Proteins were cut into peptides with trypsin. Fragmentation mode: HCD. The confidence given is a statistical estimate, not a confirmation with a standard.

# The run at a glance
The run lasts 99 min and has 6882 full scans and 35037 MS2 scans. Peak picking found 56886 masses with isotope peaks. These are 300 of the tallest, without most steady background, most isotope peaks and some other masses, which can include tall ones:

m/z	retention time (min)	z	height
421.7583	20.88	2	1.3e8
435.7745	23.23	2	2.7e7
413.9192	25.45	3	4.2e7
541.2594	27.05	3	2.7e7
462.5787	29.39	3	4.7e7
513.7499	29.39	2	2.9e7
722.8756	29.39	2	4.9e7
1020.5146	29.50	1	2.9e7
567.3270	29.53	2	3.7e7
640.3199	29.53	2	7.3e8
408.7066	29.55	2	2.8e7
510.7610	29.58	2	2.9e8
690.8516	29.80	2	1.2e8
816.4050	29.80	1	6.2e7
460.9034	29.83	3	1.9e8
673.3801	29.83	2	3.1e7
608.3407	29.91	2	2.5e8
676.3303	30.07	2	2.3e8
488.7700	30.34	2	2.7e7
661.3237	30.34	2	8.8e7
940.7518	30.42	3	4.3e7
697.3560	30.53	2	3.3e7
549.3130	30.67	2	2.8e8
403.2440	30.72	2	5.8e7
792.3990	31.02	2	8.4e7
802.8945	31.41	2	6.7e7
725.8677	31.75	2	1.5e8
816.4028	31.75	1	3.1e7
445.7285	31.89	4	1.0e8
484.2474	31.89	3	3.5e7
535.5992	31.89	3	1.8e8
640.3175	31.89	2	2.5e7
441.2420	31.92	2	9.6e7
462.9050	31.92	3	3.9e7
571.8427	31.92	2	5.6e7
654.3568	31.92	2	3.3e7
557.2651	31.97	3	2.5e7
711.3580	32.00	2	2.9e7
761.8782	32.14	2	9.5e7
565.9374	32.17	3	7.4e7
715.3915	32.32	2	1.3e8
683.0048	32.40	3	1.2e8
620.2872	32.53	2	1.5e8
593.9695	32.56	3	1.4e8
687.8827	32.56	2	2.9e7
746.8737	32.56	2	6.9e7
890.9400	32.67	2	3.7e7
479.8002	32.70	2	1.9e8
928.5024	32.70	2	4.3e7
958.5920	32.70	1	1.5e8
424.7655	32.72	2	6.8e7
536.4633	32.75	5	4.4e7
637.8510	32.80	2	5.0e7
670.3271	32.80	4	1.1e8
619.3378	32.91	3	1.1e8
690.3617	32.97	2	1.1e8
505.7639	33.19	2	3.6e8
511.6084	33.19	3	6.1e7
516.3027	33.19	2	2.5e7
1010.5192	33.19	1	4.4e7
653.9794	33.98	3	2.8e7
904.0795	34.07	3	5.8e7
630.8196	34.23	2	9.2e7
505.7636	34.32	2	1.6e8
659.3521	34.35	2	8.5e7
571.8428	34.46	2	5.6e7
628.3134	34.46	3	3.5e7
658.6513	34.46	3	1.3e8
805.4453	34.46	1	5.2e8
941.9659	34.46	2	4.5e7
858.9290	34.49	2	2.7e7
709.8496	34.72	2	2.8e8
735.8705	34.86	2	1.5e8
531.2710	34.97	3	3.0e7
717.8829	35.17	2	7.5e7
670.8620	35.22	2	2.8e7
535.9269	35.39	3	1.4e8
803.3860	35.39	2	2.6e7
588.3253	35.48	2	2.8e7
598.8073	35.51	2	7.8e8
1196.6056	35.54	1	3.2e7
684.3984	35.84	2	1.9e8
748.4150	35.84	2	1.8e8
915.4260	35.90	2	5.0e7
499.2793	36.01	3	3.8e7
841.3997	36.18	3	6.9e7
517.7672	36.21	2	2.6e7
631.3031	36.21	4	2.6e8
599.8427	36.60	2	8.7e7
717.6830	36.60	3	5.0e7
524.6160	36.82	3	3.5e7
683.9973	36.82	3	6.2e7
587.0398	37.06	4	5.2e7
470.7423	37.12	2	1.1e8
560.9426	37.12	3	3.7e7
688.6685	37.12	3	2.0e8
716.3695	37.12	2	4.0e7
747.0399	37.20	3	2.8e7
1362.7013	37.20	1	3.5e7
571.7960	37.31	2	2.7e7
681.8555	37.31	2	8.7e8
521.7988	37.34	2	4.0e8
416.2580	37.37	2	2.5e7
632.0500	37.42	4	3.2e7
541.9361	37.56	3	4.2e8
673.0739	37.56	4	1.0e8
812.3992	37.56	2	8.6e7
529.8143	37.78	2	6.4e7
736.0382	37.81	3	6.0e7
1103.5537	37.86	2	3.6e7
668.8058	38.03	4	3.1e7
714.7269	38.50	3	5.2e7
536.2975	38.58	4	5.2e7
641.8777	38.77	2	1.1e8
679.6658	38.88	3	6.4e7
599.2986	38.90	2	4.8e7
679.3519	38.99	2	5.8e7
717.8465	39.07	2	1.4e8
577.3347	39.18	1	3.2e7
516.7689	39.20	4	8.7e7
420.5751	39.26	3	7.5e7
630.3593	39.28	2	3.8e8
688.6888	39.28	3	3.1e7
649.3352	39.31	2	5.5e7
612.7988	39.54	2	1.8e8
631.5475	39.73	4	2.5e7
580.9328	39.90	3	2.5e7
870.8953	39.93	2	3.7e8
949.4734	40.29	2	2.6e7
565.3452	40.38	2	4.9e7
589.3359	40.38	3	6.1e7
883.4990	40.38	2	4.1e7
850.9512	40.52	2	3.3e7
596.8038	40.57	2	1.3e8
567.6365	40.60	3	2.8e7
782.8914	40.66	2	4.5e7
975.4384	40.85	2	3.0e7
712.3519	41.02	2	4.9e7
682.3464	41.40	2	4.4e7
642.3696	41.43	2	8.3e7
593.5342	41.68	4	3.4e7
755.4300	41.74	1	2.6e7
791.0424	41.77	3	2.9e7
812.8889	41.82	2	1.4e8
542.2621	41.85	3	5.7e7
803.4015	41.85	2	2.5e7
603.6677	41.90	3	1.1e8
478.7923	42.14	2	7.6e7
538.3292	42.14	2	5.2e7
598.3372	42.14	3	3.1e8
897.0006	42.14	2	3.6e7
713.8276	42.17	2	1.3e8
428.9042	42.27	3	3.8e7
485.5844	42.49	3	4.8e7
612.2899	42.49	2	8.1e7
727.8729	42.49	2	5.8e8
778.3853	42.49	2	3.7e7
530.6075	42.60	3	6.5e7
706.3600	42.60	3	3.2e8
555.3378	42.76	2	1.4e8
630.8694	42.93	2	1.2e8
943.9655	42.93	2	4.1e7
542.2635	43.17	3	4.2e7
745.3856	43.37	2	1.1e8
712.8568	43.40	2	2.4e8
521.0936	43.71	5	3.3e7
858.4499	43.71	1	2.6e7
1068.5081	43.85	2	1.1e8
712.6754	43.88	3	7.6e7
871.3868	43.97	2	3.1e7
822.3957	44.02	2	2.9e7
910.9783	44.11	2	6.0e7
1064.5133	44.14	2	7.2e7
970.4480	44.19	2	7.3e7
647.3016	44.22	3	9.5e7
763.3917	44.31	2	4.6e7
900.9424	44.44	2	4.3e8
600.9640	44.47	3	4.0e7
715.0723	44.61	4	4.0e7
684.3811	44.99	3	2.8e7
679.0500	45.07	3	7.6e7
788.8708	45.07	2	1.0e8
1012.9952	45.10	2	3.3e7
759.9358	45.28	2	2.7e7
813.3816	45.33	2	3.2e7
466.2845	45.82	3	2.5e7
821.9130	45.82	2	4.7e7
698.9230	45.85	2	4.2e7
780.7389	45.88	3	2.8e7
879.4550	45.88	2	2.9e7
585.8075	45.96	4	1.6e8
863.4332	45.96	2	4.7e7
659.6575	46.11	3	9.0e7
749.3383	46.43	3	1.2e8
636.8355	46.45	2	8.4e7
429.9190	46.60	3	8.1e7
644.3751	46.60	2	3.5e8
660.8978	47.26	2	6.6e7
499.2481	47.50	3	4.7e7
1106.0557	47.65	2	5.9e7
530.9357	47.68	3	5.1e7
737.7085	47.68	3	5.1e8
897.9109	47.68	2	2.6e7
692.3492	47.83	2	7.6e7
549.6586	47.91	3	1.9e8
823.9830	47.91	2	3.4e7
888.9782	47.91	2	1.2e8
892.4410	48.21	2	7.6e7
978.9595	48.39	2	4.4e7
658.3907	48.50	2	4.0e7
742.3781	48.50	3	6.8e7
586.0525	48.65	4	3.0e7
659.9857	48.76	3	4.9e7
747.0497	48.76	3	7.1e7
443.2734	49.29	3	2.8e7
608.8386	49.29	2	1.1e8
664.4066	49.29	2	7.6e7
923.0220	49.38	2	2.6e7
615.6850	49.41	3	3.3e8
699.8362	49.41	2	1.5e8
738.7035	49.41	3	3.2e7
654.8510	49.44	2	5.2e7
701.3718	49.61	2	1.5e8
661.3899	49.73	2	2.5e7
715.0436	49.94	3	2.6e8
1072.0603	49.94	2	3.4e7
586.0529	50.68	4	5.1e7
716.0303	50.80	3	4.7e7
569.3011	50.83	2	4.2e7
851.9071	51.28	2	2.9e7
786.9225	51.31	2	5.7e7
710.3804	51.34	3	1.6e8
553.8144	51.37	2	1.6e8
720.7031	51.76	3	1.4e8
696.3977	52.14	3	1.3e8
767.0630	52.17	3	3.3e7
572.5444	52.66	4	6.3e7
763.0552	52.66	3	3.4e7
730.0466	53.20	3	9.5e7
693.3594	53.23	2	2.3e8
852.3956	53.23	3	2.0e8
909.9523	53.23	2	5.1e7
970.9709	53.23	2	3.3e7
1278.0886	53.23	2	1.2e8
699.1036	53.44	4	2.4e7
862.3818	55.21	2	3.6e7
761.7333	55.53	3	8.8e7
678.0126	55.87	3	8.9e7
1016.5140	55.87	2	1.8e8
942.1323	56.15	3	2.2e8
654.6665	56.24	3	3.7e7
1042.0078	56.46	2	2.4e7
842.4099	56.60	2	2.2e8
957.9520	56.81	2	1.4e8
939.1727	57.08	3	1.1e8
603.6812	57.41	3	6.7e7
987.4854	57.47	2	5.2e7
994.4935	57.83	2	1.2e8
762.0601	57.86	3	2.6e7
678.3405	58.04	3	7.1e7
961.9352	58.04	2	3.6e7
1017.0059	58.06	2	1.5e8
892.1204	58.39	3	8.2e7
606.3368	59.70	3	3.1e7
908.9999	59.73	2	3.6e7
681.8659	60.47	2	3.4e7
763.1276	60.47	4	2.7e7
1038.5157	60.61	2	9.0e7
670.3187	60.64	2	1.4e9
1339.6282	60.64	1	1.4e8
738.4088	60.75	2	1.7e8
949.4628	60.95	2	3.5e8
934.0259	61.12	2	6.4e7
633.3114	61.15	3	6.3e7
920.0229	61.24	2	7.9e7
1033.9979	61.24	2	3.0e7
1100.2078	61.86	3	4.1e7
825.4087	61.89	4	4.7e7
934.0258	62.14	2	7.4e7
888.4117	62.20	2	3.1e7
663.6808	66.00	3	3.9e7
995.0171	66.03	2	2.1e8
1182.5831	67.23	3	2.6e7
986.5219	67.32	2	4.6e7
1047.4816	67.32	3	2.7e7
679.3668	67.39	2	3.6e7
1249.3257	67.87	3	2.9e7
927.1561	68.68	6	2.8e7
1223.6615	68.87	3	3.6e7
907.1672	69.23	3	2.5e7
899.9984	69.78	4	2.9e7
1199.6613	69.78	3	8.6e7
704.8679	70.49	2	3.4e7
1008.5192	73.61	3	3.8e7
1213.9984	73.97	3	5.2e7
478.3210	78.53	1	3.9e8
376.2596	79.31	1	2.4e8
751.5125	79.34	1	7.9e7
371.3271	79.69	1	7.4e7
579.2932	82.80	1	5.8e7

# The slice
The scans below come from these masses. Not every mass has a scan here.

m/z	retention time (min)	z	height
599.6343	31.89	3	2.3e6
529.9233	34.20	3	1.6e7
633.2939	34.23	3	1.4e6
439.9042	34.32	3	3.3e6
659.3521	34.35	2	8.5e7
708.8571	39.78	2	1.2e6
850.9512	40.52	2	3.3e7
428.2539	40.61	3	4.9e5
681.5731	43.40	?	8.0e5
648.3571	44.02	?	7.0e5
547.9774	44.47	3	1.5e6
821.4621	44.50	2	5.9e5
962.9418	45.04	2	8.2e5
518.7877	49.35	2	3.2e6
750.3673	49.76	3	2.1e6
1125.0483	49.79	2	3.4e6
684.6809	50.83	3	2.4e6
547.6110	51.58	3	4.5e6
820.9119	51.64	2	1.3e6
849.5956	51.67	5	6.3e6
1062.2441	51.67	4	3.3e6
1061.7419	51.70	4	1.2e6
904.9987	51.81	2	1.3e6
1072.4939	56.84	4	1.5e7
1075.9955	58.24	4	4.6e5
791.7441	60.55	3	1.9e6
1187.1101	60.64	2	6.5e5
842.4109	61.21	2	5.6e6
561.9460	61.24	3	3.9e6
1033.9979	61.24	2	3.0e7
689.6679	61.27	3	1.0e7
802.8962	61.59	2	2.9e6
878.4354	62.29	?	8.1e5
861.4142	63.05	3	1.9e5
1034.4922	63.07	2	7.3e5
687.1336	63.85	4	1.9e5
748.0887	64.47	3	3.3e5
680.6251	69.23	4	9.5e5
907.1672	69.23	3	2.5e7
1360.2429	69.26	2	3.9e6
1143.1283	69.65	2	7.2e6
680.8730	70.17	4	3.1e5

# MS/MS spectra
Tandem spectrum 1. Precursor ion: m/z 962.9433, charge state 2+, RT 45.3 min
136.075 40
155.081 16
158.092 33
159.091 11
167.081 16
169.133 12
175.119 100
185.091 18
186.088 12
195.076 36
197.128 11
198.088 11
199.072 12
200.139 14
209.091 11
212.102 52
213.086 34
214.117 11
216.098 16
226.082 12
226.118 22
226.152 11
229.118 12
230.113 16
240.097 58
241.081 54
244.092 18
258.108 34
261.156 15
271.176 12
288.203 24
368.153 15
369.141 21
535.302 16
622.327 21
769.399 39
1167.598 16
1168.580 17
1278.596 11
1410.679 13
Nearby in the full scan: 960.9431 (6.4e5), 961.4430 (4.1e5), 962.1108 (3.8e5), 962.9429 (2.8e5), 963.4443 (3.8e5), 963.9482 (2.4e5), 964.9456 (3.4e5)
Sequence: QEQENEGNNIFSGFK[Formyl]R
Estimated confidence: speculative, 35%
Competing matches: anything else [fair, 65%]
Ion assignments: 175.119: y1, 535.302: y4, 622.327: y5, 769.399: y6, 1167.598: y10, 1410.679: y12, 258.108: b2, 158.092: y1-NH3, 240.097: b2-H2O, 241.081: b2-NH3, 368.153: b3-H2O, 369.141: b3-NH3, 230.113: a2, 216.098: EN-CO internal, 226.082: EN-H2O internal, 244.092: EN internal

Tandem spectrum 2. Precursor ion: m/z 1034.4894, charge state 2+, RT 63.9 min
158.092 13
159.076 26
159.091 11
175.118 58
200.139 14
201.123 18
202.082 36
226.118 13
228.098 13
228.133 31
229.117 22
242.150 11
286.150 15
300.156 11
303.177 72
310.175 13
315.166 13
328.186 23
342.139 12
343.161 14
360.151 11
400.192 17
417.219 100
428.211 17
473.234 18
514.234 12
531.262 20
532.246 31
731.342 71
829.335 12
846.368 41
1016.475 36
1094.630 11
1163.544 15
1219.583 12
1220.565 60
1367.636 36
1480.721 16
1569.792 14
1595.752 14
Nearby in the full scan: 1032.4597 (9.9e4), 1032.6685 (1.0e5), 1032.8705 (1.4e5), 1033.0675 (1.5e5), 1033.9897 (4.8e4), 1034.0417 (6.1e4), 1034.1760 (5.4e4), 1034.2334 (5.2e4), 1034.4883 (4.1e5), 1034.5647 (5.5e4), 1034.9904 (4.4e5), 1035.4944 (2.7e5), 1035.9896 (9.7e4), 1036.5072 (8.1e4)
Sequence: ASSNLDLFGFGIN[Deamidated]AENNQR
Estimated confidence: good, 95%
Ion assignments: 175.118: y1, 303.177: y2, 417.219: y3, 531.262: y4, 731.342: y6, 846.368: y7, 1016.475: y9, 1163.544: y10, 1220.565: y11, 1367.636: y12, 1480.721: y13, 1595.752: y14, 159.076: b2, 360.151: b4, 473.234: b5, 158.092: y1-NH3, 286.150: y2-NH3, 400.192: y3-NH3, 514.234: y4-NH3, 829.335: y7-NH3, 228.098: b3-H2O, 342.139: b4-H2O, 200.139: NL-CO internal, 201.123: LD-CO internal, 202.082: SN internal, 228.133: NL internal, 229.117: LD internal, 300.156: IN[Deamidated]A internal, 315.166: SNL internal, 343.161: NLD internal

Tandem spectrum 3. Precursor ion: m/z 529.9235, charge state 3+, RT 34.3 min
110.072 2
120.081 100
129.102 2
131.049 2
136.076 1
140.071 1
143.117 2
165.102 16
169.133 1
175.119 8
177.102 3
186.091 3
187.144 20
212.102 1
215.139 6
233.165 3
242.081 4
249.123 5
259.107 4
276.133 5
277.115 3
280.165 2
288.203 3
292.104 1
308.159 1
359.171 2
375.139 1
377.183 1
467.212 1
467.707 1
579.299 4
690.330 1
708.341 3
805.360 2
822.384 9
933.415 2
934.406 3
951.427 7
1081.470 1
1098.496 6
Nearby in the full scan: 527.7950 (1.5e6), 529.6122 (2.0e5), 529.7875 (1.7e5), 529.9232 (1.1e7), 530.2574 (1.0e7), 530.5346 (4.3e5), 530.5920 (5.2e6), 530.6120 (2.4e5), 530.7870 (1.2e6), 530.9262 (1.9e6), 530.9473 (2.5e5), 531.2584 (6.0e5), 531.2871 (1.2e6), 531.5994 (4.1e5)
Sequence: FQTLFENEN[Ammonia-loss]GHIR
Estimated confidence: fair, 70%
Competing matches: anything else [speculative, 30%]
Ion assignments: 175.119: y1, 288.203: y2, 579.299: y5, 708.341: y6, 822.384: y7, 951.427: y8, 1098.496: y9, 276.133: b2, 377.183: b3, 690.330: y6-H2O, 805.360: y7-NH3, 933.415: y8-H2O, 934.406: y8-NH3, 467.212: y8-H2O++, 467.707: y8-NH3++, 1081.470: y9-NH3, 259.107: b2-NH3, 359.171: b3-H2O, 187.144: TL-CO internal, 215.139: TL internal, 249.123: FE-CO internal, 277.115: FE internal, 292.104: N[Ammonia-loss]GH internal, 110.072: Imm-H, 120.081: Imm-F

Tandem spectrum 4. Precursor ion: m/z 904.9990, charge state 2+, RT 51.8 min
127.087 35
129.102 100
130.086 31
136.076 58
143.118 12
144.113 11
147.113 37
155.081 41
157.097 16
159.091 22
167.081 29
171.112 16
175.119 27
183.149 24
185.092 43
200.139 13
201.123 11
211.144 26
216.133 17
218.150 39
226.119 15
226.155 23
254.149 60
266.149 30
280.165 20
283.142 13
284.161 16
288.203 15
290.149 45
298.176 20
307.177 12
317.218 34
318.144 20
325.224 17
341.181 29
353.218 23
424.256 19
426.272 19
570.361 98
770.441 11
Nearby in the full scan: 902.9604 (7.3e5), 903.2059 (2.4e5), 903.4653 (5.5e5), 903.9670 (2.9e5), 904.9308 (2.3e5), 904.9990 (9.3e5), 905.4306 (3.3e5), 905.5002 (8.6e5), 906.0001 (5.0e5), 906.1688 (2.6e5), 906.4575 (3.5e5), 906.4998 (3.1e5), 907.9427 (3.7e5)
Sequence: IPSVGLGTWQAEPGVVAK
Estimated confidence: good, 90%
Ion assignments: 147.113: y1, 218.150: y2, 317.218: y3, 570.361: y6, 770.441: y8, 211.144: b2, 298.176: b3, 129.102: y1-H2O, 130.086: y1-NH3, 200.139: y2-H2O, 201.123: y2-NH3, 280.165: b3-H2O, 183.149: a2, 254.149: PGV internal, 266.149: PSV-H2O internal, 284.161: PSV internal, 341.181: PSVG internal, 353.218: PGVV internal, 424.256: PGVVA internal, 159.091: Imm-W

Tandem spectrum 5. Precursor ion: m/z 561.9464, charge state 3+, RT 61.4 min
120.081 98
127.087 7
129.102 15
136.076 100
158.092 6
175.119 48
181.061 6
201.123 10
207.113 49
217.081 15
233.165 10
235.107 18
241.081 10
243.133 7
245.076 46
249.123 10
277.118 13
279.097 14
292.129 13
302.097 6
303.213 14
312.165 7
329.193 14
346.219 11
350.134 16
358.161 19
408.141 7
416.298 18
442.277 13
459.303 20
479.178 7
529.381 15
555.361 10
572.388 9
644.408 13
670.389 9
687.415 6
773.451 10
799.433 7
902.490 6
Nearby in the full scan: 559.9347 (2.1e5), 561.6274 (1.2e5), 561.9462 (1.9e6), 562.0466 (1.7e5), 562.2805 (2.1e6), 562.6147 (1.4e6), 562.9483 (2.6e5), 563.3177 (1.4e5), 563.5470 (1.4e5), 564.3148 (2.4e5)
Sequence: unknown

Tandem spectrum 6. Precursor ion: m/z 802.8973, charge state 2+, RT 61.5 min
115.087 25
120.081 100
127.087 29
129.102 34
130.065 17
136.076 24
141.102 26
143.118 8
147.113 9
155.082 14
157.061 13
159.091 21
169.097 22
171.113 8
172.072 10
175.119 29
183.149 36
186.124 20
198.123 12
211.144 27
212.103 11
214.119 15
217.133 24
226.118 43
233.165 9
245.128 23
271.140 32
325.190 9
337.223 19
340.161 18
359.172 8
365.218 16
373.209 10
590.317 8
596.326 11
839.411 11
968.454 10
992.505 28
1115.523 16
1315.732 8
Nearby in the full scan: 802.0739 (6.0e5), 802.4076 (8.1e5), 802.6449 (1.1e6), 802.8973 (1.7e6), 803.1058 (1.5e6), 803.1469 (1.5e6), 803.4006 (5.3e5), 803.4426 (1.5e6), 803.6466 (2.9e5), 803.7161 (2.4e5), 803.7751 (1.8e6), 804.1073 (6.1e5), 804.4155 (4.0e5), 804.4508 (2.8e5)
Sequence: FQTLFENENGHIR
Estimated confidence: good, 90%
Ion assignments: 175.119: y1, 596.326: y5, 839.411: y7, 968.454: y8, 1115.523: y9, 359.172: b3-H2O, 120.081: Imm-F

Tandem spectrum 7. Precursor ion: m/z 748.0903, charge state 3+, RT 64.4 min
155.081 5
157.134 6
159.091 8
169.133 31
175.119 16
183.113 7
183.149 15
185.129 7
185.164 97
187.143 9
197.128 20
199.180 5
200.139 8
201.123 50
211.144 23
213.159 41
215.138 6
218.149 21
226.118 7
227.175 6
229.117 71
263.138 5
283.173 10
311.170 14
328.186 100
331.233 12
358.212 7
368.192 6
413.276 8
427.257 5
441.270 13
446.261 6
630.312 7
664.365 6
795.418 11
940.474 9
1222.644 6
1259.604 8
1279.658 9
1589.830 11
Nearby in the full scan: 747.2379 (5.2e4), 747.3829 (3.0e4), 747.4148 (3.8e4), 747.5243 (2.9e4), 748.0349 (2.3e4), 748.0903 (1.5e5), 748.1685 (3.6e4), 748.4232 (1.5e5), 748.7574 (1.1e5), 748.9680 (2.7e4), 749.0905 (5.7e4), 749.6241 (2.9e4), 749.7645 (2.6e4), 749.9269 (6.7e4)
Sequence: LVDLVIPVNGPGKFEAFDLAK
Estimated confidence: firm, 99%
Ion assignments: 218.149: y2, 331.233: y3, 446.261: y4, 664.365: y6, 940.474: y8, 1222.644: y11, 1279.658: y12, 1589.830: y15, 795.418: y15++, 213.159: b2, 328.186: b3, 441.270: b4, 200.139: y2-H2O, 201.123: y2-NH3, 185.164: a2, 413.276: a4, 155.081: GP internal, 157.134: LA-CO internal, 169.133: PV-CO internal, 183.149: IP-CO internal, 185.129: LA internal, 197.128: PV internal, 211.144: IP internal, 229.117: DL internal, 311.170: PVN internal, 368.192: PVNG internal, 427.257: VDLV internal

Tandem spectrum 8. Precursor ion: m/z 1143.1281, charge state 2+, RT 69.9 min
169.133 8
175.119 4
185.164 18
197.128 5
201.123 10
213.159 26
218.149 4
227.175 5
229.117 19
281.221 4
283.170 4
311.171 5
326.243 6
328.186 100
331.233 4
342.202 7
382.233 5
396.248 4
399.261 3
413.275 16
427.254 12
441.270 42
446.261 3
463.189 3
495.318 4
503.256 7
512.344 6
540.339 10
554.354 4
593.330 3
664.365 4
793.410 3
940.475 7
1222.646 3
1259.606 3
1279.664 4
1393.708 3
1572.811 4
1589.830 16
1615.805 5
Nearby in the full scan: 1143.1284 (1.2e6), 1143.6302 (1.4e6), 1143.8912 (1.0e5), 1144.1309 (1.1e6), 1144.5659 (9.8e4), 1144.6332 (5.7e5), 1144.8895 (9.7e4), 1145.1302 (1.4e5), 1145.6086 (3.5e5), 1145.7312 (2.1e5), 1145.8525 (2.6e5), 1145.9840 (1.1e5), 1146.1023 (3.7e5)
Sequence: unassigned

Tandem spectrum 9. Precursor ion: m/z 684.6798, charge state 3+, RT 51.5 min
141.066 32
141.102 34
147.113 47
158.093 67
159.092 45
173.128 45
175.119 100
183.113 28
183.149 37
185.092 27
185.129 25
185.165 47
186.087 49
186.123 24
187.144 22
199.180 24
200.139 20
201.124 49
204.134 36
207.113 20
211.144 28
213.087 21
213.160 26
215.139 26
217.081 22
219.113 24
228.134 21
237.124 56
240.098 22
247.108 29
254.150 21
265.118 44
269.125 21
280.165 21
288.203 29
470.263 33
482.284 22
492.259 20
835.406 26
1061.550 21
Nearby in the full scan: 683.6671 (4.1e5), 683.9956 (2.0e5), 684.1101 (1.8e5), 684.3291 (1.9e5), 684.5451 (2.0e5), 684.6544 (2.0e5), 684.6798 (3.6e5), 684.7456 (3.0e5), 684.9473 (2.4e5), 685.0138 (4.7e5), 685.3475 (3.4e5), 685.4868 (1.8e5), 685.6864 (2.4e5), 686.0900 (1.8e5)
Sequence: none found

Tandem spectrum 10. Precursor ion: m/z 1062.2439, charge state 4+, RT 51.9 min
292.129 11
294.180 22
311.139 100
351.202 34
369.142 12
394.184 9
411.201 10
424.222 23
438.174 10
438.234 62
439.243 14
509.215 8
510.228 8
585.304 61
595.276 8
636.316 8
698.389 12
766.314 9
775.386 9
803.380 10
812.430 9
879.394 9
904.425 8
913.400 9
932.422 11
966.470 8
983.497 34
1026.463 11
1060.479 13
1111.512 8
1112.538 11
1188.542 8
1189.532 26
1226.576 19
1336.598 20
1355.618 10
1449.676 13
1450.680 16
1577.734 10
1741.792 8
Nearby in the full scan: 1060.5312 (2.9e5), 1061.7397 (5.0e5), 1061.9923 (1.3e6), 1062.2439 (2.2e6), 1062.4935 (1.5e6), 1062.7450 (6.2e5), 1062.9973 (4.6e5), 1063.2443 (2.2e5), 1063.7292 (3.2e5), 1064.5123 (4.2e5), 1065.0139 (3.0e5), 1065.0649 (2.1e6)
Sequence: FYLAGNHEQEFLQYQHQQGGKQEQENEGNNIFSGFK isolated at M+2
Estimated confidence: good, 95%
Ion assignments: 294.180: y2, 351.202: y3, 438.234: y4, 585.304: y5, 698.389: y6, 812.430: y7, 983.497: y9, 1112.538: y10, 1226.576: y11, 1355.618: y12, 311.139: b2, 424.222: b3, 803.380: b7, 932.422: b8, 1060.479: b9, 1189.532: b10, 1336.598: b11, 1449.676: b12, 1577.734: b13, 1188.542: b20++, 966.470: y9-NH3, 1111.512: y20-NH3++, 775.386: a7, 904.425: a8, 292.129: QY internal, 394.184: QHQ internal, 438.174: GNHE internal, 1450.680: b12 M+1

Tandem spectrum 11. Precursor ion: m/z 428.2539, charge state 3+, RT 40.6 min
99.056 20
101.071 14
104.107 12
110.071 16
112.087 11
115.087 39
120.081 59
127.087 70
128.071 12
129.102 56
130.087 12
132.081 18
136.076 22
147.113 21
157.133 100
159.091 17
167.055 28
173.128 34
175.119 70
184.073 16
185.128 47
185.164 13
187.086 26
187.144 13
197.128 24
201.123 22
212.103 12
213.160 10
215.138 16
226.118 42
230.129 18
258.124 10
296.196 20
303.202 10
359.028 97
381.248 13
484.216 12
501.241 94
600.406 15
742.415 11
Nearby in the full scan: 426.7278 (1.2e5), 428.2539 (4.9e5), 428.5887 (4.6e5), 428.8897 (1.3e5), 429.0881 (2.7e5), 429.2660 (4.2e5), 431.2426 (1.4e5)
Sequence: AILTVLK[Carbamyl]PNDR
Estimated confidence: tentative, 40%
Competing matches: anything else [tentative, 60%]
Ion assignments: 175.119: y1, 501.241: y4, 185.128: b2, 484.216: y4-NH3, 381.248: b4-H2O, 157.133: a2, 112.087: Imm-R-NH3

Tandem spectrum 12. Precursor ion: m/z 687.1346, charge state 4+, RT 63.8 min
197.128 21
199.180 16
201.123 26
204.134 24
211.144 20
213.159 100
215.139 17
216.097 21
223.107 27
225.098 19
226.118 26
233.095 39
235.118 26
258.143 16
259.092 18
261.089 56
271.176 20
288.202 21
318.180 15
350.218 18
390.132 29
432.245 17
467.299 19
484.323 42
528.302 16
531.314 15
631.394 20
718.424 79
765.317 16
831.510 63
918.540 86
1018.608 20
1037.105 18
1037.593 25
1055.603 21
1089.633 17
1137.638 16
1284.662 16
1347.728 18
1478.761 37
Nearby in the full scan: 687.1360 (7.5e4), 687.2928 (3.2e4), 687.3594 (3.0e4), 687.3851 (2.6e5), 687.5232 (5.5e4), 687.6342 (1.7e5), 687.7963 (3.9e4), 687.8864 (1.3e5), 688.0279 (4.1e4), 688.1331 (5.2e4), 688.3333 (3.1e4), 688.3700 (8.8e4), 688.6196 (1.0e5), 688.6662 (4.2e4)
Sequence: LVMEEAPLRPLVLGGDHSISFPVIR
Estimated confidence: good, 90%
Ion assignments: 288.202: y2, 484.323: y4, 631.394: y5, 718.424: y6, 831.510: y7, 918.540: y8, 1055.603: y9, 528.302: y9++, 1284.662: y12, 1037.105: y19++, 213.159: b2, 271.176: y2-NH3, 467.299: y4-NH3, 1037.593: y9-H2O, 197.128: PV internal, 201.123: SI internal, 211.144: PL internal, 225.098: HS internal, 233.095: ME-CO internal, 259.092: EE internal, 261.089: ME internal, 390.132: MEE internal

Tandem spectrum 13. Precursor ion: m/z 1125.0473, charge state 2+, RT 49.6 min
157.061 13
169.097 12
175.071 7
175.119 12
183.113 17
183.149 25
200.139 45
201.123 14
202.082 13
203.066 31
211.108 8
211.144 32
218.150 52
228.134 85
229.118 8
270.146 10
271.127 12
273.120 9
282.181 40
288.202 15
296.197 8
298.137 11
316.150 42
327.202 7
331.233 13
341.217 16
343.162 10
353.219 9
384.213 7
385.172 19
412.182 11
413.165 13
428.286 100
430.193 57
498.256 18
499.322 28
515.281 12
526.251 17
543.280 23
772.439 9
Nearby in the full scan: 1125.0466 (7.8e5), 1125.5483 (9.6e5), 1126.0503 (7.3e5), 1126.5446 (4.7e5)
Sequence: SDLNIVSNASC[Carbamidomethyl]TTNC[Carbamidomethyl]LAPLAK
Estimated confidence: good, 90%
Ion assignments: 218.150: y2, 331.233: y3, 428.286: y4, 499.322: y5, 772.439: y7, 203.066: b2, 316.150: b3, 430.193: b4, 543.280: b5, 200.139: y2-H2O, 201.123: y2-NH3, 298.137: b3-H2O, 412.182: b4-H2O, 413.165: b4-NH3, 526.251: b5-NH3, 175.071: a2, 515.281: a5, 169.097: AP internal, 183.149: PL-CO internal, 202.082: SN internal, 211.144: PL internal, 228.134: LN internal, 229.118: DL internal, 273.120: SNA internal, 282.181: LAP internal, 327.202: NIV internal, 341.217: LNI internal, 343.162: DLN internal, 353.219: APLA internal

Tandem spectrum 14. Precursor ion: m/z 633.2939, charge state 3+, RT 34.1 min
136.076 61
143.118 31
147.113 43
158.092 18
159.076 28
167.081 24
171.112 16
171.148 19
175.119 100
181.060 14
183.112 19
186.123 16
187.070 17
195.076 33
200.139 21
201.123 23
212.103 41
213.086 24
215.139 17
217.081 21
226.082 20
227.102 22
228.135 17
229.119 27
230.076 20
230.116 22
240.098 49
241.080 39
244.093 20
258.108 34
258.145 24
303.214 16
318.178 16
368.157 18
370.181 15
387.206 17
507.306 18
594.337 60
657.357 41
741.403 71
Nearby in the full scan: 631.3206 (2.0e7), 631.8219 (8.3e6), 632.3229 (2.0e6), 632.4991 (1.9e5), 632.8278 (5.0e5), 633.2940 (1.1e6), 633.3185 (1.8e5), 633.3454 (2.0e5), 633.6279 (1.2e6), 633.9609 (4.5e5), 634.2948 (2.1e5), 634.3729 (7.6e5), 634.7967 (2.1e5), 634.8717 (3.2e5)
Sequence: QEQEN[Deamidated]EGNNIFSGFKR
Estimated confidence: speculative, 35%
Competing matches: QEQENEGN[Deamidated]NIFSGFKR [speculative, 30%]; QEQENEGNN[Deamidated]IFSGFKR [speculative, 20%]; anything else [speculative, 15%]
Ion assignments for the leading candidate: 175.119: y1, 303.214: y2, 507.306: y4, 594.337: y5, 741.403: y6, 258.108: b2, 158.092: y1-NH3, 240.098: b2-H2O, 241.080: b2-NH3, 368.157: b3-H2O, 230.116: a2

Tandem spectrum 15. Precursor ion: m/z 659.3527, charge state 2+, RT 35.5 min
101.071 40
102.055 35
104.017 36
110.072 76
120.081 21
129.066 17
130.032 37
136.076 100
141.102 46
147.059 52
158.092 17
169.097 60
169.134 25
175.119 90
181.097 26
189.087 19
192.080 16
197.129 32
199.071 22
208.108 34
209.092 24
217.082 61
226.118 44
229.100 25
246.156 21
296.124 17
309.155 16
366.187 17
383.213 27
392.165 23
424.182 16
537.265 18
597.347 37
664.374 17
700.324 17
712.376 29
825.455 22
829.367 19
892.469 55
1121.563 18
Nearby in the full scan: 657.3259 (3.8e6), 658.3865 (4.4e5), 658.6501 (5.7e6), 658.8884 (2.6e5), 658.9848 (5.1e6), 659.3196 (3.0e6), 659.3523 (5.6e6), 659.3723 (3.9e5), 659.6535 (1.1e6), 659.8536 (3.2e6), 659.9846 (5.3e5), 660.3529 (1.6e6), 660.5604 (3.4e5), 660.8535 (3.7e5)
Sequence: VPAGTPMYLVNR
Estimated confidence: good, 90%
Ion assignments: 175.119: y1, 664.374: y5, 892.469: y7, 1121.563: y10, 197.129: b2, 158.092: y1-NH3, 169.134: a2, 226.118: PAG internal, 392.165: PMY internal, 136.076: Imm-Y

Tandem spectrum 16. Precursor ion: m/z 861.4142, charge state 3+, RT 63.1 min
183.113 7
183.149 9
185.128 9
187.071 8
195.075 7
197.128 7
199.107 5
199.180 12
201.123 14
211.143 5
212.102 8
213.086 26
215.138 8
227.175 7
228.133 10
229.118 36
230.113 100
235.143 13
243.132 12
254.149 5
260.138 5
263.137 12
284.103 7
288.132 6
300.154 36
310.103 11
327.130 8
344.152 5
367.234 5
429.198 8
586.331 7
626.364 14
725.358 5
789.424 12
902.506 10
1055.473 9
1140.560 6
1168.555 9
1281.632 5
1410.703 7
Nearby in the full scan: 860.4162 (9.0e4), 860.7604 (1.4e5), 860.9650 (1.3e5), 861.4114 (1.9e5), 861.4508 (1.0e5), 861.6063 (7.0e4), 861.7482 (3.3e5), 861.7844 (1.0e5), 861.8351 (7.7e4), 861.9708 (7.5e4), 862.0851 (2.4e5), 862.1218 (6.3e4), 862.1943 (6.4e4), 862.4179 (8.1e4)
Sequence: LDALEPDNRIESEGGLIETWNPN
Estimated confidence: tentative, 60%
Competing matches: anything else [tentative, 40%]
Ion assignments: 230.113: y2, 344.152: y3, 229.118: b2, 300.154: b3, 212.102: y2-H2O, 213.086: y2-NH3, 327.130: y3-NH3, 1168.555: b21-NH3++, 201.123: a2, 185.128: AL internal, 187.071: DA internal, 199.180: LI-CO internal, 215.138: LE-CO internal, 227.175: LI internal, 228.133: GGL internal, 243.132: LE internal, 260.138: TW-CO internal, 288.132: TW internal, 429.198: DALE internal, 725.358: PDNRIE internal

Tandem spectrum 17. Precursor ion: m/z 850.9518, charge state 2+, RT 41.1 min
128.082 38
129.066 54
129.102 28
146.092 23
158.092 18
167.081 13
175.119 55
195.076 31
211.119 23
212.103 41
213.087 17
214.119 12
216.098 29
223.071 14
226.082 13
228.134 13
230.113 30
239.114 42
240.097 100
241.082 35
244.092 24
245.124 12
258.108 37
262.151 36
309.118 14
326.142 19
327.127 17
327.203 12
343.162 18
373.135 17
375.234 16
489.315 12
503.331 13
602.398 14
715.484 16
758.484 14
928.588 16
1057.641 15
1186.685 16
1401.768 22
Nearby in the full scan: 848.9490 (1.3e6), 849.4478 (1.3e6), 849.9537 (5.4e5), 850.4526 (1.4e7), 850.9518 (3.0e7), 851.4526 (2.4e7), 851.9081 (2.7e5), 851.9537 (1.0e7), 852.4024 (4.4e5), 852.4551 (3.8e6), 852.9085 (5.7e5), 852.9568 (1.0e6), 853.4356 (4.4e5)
Sequence: no peptide assigned

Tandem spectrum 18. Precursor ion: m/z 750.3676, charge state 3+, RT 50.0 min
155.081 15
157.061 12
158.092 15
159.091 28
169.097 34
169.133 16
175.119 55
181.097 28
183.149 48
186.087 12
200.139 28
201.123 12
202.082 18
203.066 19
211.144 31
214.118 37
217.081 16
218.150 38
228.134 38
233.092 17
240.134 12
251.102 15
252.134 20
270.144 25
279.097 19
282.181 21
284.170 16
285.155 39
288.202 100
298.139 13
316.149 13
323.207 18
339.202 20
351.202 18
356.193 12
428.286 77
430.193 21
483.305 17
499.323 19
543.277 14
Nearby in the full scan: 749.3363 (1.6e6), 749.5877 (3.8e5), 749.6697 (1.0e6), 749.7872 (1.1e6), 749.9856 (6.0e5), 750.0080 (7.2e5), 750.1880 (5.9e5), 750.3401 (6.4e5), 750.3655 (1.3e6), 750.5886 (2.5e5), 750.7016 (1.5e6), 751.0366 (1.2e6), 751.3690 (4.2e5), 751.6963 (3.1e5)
Same neutral mass as scan 13, in a different charge state and at about the same time. Recurring here: scan 13's b2, b3, b4, b5, y2, y4 and y5.
Sequence: SDLNIVSNASC[Carbamidomethyl]TTNC[Carbamidomethyl]LAPLAK
Estimated confidence: good, 90%
Ion assignments: 218.150: y2, 428.286: y4, 499.323: y5, 203.066: b2, 316.149: b3, 430.193: b4, 543.277: b5, 200.139: y2-H2O, 201.123: y2-NH3, 298.139: b3-H2O, 282.181: LAP internal

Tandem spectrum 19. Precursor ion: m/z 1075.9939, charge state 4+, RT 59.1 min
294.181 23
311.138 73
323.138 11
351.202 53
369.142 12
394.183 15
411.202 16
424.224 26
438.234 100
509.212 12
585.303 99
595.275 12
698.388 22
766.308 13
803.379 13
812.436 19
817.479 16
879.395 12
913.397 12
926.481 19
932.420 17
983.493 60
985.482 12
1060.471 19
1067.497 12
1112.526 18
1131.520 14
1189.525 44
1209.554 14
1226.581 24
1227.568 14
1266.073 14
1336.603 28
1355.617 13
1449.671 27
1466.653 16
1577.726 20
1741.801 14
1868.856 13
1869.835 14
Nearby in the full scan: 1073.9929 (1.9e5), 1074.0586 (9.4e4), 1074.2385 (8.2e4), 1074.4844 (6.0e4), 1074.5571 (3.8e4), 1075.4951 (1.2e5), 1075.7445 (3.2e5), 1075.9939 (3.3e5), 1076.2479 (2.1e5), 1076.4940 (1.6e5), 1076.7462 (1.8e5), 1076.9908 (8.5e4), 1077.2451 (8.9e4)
Sequence: unidentified

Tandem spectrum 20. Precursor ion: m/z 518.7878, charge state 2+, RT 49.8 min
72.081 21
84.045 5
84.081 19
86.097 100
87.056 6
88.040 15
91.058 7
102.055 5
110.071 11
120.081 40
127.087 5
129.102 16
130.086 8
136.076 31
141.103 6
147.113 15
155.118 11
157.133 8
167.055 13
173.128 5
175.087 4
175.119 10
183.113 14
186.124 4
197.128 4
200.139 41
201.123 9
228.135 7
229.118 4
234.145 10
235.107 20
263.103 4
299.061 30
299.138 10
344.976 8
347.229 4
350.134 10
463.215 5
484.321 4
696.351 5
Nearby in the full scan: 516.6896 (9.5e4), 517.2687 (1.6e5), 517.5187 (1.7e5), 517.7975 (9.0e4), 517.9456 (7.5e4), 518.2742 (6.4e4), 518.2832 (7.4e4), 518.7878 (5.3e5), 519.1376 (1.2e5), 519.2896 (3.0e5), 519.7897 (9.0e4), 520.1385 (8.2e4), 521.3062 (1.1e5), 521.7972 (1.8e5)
Sequence: NLLSFDLSK
Estimated confidence: firm, 99%
Ion assignments: 147.113: y1, 234.145: y2, 347.229: y3, 696.351: y6, 228.135: b2, 129.102: y1-H2O, 130.086: y1-NH3, 87.056: a1, 200.139: a2, 173.128: LS-CO internal, 183.113: LS-H2O internal, 201.123: LS internal, 229.118: DL internal, 235.107: SF internal, 263.103: FD internal, 350.134: SFD internal, 463.215: LSFD internal, 84.081: Imm-K-NH3, 86.097: Imm-L/I, 88.040: Imm-D, 120.081: Imm-F

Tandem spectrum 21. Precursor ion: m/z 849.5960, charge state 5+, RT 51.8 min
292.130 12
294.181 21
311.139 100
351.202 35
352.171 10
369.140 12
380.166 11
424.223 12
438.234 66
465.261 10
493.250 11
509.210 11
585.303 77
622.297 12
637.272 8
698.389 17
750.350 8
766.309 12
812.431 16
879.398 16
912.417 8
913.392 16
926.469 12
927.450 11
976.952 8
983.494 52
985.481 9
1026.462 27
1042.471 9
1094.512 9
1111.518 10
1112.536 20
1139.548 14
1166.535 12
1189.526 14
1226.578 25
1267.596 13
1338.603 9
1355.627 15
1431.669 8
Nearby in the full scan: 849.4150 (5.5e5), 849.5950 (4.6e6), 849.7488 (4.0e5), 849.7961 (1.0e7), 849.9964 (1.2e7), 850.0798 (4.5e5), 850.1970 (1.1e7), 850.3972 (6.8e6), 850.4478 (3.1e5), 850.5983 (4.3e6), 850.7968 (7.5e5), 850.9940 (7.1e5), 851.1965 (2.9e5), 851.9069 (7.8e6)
Sequence: FYLAGNHEQEFLQYQHQQGGKQEQENEGNNIFSGFK
Estimated confidence: good, 90%
Ion assignments: 294.181: y2, 351.202: y3, 438.234: y4, 585.303: y5, 698.389: y6, 812.431: y7, 926.469: y8, 983.494: y9, 1112.536: y10, 1226.578: y11, 1355.627: y12, 311.139: b2, 424.223: b3, 1189.526: b10, 1338.603: y12-NH3, 1111.518: y20-NH3++, 1042.471: b9-H2O, 1431.669: b12-H2O, 292.130: QY internal, 380.166: AGNH internal, 509.210: NHEQ internal

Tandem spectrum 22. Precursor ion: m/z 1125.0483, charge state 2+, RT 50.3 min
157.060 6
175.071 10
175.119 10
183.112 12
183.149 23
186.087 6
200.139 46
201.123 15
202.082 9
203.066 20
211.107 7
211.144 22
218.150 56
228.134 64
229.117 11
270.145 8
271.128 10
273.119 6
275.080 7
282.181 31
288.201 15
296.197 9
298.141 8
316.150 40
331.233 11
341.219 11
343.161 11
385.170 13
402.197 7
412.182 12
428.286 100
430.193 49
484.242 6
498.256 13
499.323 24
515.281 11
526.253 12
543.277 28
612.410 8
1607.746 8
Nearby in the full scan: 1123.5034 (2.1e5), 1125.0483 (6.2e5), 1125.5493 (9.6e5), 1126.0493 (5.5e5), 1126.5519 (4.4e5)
Same neutral mass as scan 18, at another charge and at about the same time. The peaks in common include that scan's b2, b3, b4, b5, y2, y4 and y5.
Sequence: SDLNIVSNASC[Carbamidomethyl]TTNC[Carbamidomethyl]LAPLAK
Estimated confidence: firm, 99%
Ion assignments: 218.150: y2, 331.233: y3, 428.286: y4, 499.323: y5, 612.410: y6, 1607.746: y15, 203.066: b2, 316.150: b3, 430.193: b4, 543.277: b5, 200.139: y2-H2O, 201.123: y2-NH3, 298.141: b3-H2O, 412.182: b4-H2O, 526.253: b5-NH3, 175.071: a2, 402.197: a4, 515.281: a5, 183.149: PL-CO internal, 186.087: NA internal, 202.082: SN internal, 211.144: PL internal, 228.134: LN internal, 229.117: DL internal, 273.119: SNA internal, 275.080: NC[Carbamidomethyl] internal, 282.181: LAP internal, 341.219: LNI internal, 343.161: DLN internal

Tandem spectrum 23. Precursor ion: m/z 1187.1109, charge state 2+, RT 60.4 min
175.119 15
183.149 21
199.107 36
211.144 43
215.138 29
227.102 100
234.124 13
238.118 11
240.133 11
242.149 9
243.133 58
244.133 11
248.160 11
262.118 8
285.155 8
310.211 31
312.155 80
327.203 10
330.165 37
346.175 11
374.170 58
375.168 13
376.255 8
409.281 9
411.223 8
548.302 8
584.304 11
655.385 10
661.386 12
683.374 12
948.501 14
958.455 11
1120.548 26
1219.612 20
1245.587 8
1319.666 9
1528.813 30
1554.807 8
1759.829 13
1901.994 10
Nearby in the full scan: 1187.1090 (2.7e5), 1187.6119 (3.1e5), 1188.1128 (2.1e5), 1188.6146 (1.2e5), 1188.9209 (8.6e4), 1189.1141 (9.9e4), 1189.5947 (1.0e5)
Sequence: unassigned

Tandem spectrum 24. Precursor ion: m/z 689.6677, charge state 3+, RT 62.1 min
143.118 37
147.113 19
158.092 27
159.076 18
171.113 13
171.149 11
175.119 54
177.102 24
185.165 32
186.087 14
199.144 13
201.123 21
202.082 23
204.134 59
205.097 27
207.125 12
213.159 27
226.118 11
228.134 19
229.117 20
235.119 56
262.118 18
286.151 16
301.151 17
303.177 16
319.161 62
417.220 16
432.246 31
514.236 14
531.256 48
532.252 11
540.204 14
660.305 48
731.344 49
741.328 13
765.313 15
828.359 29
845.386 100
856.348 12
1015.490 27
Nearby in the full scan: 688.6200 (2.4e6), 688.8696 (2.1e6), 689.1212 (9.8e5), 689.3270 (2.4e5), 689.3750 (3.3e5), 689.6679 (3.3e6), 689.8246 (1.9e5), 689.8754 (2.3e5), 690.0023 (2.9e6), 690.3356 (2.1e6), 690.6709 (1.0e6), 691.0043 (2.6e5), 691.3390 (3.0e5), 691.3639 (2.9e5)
Relative to scan 2, this peptide measures about 0.98 Da lighter. The peaks in common include that scan's b2, y1, y2, y3 and y6. Shifted by that mass: scan 2's y7 to 845.386, y9 to 1015.490.
Sequence: ASSNLDLFGFGINAENNQR
Estimated confidence: firm, 99%
Ion assignments: 175.119: y1, 303.177: y2, 417.220: y3, 660.305: y5, 731.344: y6, 845.386: y7, 1015.490: y9, 159.076: b2, 158.092: y1-NH3, 286.151: y2-NH3, 514.236: y4-NH3, 828.359: y7-NH3, 143.118: GI-CO internal, 171.113: GI internal, 177.102: FG-CO internal, 186.087: NA internal, 201.123: LD-CO internal, 202.082: SN internal, 205.097: FG internal, 228.134: NL internal, 229.117: LD internal, 262.118: GFG internal

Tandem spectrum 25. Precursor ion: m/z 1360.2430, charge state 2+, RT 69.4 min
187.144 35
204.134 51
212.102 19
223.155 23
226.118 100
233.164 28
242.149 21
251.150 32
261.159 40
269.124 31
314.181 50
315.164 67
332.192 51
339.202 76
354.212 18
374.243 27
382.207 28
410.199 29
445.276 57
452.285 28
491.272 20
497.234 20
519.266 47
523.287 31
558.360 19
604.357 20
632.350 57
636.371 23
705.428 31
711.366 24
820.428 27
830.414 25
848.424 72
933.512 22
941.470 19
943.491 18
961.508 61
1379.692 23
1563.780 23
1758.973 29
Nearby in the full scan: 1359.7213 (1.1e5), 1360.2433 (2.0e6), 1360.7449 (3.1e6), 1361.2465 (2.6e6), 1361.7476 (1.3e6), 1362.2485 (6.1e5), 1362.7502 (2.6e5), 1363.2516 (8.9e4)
Sequence: TIDPNGLHLPSFSPSPQLIFIIQGK
Estimated confidence: good, 90%
Ion assignments: 204.134: y2, 332.192: y3, 445.276: y4, 558.360: y5, 705.428: y6, 1758.973: y16, 711.366: b7, 848.424: b8, 961.508: b9, 1379.692: b13, 1563.780: b15, 314.181: y3-H2O, 315.164: y3-NH3, 830.414: b8-H2O, 943.491: b9-H2O, 187.144: a2, 820.428: a8, 933.512: a9, 212.102: PN internal, 223.155: LH-CO internal, 226.118: PQ internal, 233.164: IF-CO internal, 242.149: QL internal, 251.150: LH internal, 261.159: IF internal, 269.124: PNG internal, 339.202: PQL internal, 374.243: LIF internal, 382.207: PNGL internal, 452.285: PQLI internal, 519.266: PNGLH internal, 523.287: PSPQL internal, 632.350: PNGLHL internal, 636.371: PSPQLI internal

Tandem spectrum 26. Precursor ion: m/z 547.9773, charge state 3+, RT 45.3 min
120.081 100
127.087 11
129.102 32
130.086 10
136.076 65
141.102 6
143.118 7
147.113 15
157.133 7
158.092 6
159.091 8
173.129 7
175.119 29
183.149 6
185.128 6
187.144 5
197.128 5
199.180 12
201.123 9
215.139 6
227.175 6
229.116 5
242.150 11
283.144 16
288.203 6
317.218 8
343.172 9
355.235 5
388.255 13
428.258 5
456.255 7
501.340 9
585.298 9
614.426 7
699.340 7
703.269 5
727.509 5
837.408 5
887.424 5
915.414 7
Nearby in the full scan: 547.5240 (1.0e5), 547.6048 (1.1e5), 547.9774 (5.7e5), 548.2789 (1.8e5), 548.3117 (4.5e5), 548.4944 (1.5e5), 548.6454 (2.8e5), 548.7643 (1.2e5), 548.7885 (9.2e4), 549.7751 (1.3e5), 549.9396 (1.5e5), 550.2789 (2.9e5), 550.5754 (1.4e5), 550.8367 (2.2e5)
Sequence: RGEIENSELIIAGLK
Estimated confidence: firm, 99%
Ion assignments: 147.113: y1, 317.218: y3, 388.255: y4, 501.340: y5, 614.426: y6, 727.509: y7, 343.172: b3, 456.255: b4, 585.298: b5, 699.340: b6, 915.414: b8, 129.102: y1-H2O, 130.086: y1-NH3, 428.258: a4, 887.424: a8, 242.150: IAG internal, 355.235: IIAG internal

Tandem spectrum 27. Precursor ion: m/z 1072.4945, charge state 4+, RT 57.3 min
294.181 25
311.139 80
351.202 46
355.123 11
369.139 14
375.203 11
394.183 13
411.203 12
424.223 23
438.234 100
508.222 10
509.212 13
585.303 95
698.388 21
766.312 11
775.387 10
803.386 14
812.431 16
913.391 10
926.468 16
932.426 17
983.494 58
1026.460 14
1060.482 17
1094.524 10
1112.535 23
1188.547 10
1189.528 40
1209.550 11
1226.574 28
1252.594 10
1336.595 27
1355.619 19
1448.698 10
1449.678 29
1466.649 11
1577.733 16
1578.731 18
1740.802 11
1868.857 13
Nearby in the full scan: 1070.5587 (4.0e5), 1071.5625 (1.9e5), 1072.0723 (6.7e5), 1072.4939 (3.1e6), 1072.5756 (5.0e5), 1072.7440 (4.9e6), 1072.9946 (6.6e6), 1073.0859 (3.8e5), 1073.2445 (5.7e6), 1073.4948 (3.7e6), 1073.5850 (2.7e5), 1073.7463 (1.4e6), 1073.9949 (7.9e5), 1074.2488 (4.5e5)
Sequence: no reliable match

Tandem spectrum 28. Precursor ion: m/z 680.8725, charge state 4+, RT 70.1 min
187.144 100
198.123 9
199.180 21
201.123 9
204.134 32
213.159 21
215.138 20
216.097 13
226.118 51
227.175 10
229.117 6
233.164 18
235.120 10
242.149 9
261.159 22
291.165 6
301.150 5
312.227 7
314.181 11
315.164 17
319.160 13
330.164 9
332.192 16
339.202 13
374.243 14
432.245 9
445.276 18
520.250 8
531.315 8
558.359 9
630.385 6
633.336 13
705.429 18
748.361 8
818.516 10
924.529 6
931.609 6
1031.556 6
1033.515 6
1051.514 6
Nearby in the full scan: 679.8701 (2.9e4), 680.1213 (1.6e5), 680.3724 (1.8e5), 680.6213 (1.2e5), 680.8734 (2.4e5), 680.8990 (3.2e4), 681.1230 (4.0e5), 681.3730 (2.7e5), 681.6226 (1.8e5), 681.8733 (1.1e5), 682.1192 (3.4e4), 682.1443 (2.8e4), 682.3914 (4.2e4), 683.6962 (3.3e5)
Against scan 25, the neutral mass is about 0.99 Da heavier. Recurring here: scan 25's y2, y3, y4, y5 and y6.
Sequence: TIDPN[Deamidated]GLHLPSFSPSPQLIFIIQGK
Estimated confidence: good, 85%
Competing matches: anything else [speculative, 15%]
Ion assignments: 204.134: y2, 332.192: y3, 445.276: y4, 558.359: y5, 705.429: y6, 818.516: y7, 215.138: b2, 330.164: b3, 314.181: y3-H2O, 315.164: y3-NH3, 187.144: a2, 198.123: PQ-CO internal, 199.180: LI-CO internal, 201.123: ID-CO internal, 226.118: PQ internal, 227.175: LI internal, 229.117: ID internal, 233.164: IF-CO internal, 242.149: QL internal, 261.159: IF internal, 339.202: PQL internal, 374.243: LIF internal, 520.250: PN[Deamidated]GLH internal, 633.336: PN[Deamidated]GLHL internal

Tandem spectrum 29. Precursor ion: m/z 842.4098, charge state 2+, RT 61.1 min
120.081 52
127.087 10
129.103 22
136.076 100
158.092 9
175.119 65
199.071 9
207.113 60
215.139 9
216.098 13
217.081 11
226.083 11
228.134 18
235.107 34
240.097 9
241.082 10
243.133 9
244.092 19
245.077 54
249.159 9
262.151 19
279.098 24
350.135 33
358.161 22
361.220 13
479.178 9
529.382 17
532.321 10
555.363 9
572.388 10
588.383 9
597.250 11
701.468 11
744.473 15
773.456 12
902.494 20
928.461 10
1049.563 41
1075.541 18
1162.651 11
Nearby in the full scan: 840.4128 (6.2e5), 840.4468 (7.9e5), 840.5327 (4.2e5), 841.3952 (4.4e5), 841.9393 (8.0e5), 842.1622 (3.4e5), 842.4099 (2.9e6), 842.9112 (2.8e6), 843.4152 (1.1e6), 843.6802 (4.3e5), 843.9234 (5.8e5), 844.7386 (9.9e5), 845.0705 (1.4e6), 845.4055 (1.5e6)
Sequence: unassigned

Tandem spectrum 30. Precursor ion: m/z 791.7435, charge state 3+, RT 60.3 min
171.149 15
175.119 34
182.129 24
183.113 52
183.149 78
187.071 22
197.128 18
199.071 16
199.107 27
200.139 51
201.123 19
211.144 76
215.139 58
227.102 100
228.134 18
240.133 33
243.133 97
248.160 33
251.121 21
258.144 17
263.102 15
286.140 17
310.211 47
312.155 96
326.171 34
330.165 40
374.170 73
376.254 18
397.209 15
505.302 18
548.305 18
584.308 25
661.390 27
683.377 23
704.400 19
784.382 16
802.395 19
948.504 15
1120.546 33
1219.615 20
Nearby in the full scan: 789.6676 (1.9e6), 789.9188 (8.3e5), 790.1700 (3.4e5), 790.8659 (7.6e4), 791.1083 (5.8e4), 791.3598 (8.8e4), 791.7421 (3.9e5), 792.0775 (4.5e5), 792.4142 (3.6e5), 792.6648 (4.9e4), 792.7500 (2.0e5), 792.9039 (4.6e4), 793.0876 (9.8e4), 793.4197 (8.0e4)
Sequence: not identified

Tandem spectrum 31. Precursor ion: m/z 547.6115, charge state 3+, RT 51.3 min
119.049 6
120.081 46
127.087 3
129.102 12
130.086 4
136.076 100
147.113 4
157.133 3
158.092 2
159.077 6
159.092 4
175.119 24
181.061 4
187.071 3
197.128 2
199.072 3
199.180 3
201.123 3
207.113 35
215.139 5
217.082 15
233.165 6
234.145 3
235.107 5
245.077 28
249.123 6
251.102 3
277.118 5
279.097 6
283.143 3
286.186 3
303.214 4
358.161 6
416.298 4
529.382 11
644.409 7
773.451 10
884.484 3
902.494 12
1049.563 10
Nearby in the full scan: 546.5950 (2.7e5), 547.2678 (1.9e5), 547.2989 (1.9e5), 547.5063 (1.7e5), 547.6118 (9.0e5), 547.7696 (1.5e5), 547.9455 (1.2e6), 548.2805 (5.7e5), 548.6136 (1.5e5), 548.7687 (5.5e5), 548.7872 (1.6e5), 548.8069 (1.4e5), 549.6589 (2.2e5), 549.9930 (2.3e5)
Sequence: AYDELFEEDLLKR
Estimated confidence: firm, 99%
Ion assignments: 175.119: y1, 303.214: y2, 416.298: y3, 529.382: y4, 644.409: y5, 773.451: y6, 902.494: y7, 1049.563: y8, 235.107: b2, 158.092: y1-NH3, 286.186: y2-NH3, 884.484: y7-H2O, 207.113: a2, 217.082: DE-CO internal, 245.077: DE internal, 249.123: FE-CO internal, 251.102: YD-CO internal, 277.118: FE internal, 279.097: YD internal, 358.161: DEL internal, 120.081: Imm-F, 136.076: Imm-Y

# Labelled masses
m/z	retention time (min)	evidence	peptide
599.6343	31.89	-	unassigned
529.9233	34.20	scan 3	FQTLFENEN[Ammonia-loss]GHIR (uncertain)
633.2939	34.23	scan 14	QEQEN[Deamidated]EGNNIFSGFKR (uncertain)
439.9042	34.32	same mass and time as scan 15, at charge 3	VPAGTPMYLVNR
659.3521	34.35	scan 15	VPAGTPMYLVNR
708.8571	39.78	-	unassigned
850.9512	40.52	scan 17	unassigned
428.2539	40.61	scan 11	AILTVLK[Carbamyl]PNDR (only a guess)
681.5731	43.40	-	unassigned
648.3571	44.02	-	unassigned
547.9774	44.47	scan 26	RGEIENSELIIAGLK
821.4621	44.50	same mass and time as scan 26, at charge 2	RGEIENSELIIAGLK
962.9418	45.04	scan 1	QEQENEGNNIFSGFK[Formyl]R (only a guess)
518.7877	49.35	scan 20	NLLSFDLSK
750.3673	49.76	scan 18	SDLNIVSNASC[Carbamidomethyl]TTNC[Carbamidomethyl]LAPLAK
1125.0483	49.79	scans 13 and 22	SDLNIVSNASC[Carbamidomethyl]TTNC[Carbamidomethyl]LAPLAK
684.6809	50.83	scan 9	unassigned
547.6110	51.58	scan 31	AYDELFEEDLLKR
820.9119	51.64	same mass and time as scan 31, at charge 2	AYDELFEEDLLKR
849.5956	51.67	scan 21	FYLAGNHEQEFLQYQHQQGGKQEQENEGNNIFSGFK
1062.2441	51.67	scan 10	FYLAGNHEQEFLQYQHQQGGKQEQENEGNNIFSGFK isolated at M+2
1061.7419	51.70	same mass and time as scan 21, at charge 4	FYLAGNHEQEFLQYQHQQGGKQEQENEGNNIFSGFK
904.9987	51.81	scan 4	IPSVGLGTWQAEPGVVAK
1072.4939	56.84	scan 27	unassigned
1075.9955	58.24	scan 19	unassigned
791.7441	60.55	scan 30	unassigned
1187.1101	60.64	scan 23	unassigned
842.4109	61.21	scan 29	unassigned
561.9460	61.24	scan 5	unassigned
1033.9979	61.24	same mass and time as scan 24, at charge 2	ASSNLDLFGFGINAENNQR
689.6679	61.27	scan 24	ASSNLDLFGFGINAENNQR
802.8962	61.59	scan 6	FQTLFENENGHIR
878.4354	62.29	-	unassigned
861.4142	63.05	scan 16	LDALEPDNRIESEGGLIETWNPN (uncertain)
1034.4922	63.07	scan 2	ASSNLDLFGFGIN[Deamidated]AENNQR
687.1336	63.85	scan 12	LVMEEAPLRPLVLGGDHSISFPVIR
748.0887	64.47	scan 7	LVDLVIPVNGPGKFEAFDLAK
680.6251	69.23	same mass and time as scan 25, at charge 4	TIDPNGLHLPSFSPSPQLIFIIQGK
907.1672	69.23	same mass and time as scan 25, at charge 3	TIDPNGLHLPSFSPSPQLIFIIQGK
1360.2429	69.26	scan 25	TIDPNGLHLPSFSPSPQLIFIIQGK
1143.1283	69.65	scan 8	unassigned
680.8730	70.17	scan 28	TIDPN[Deamidated]GLHLPSFSPSPQLIFIIQGK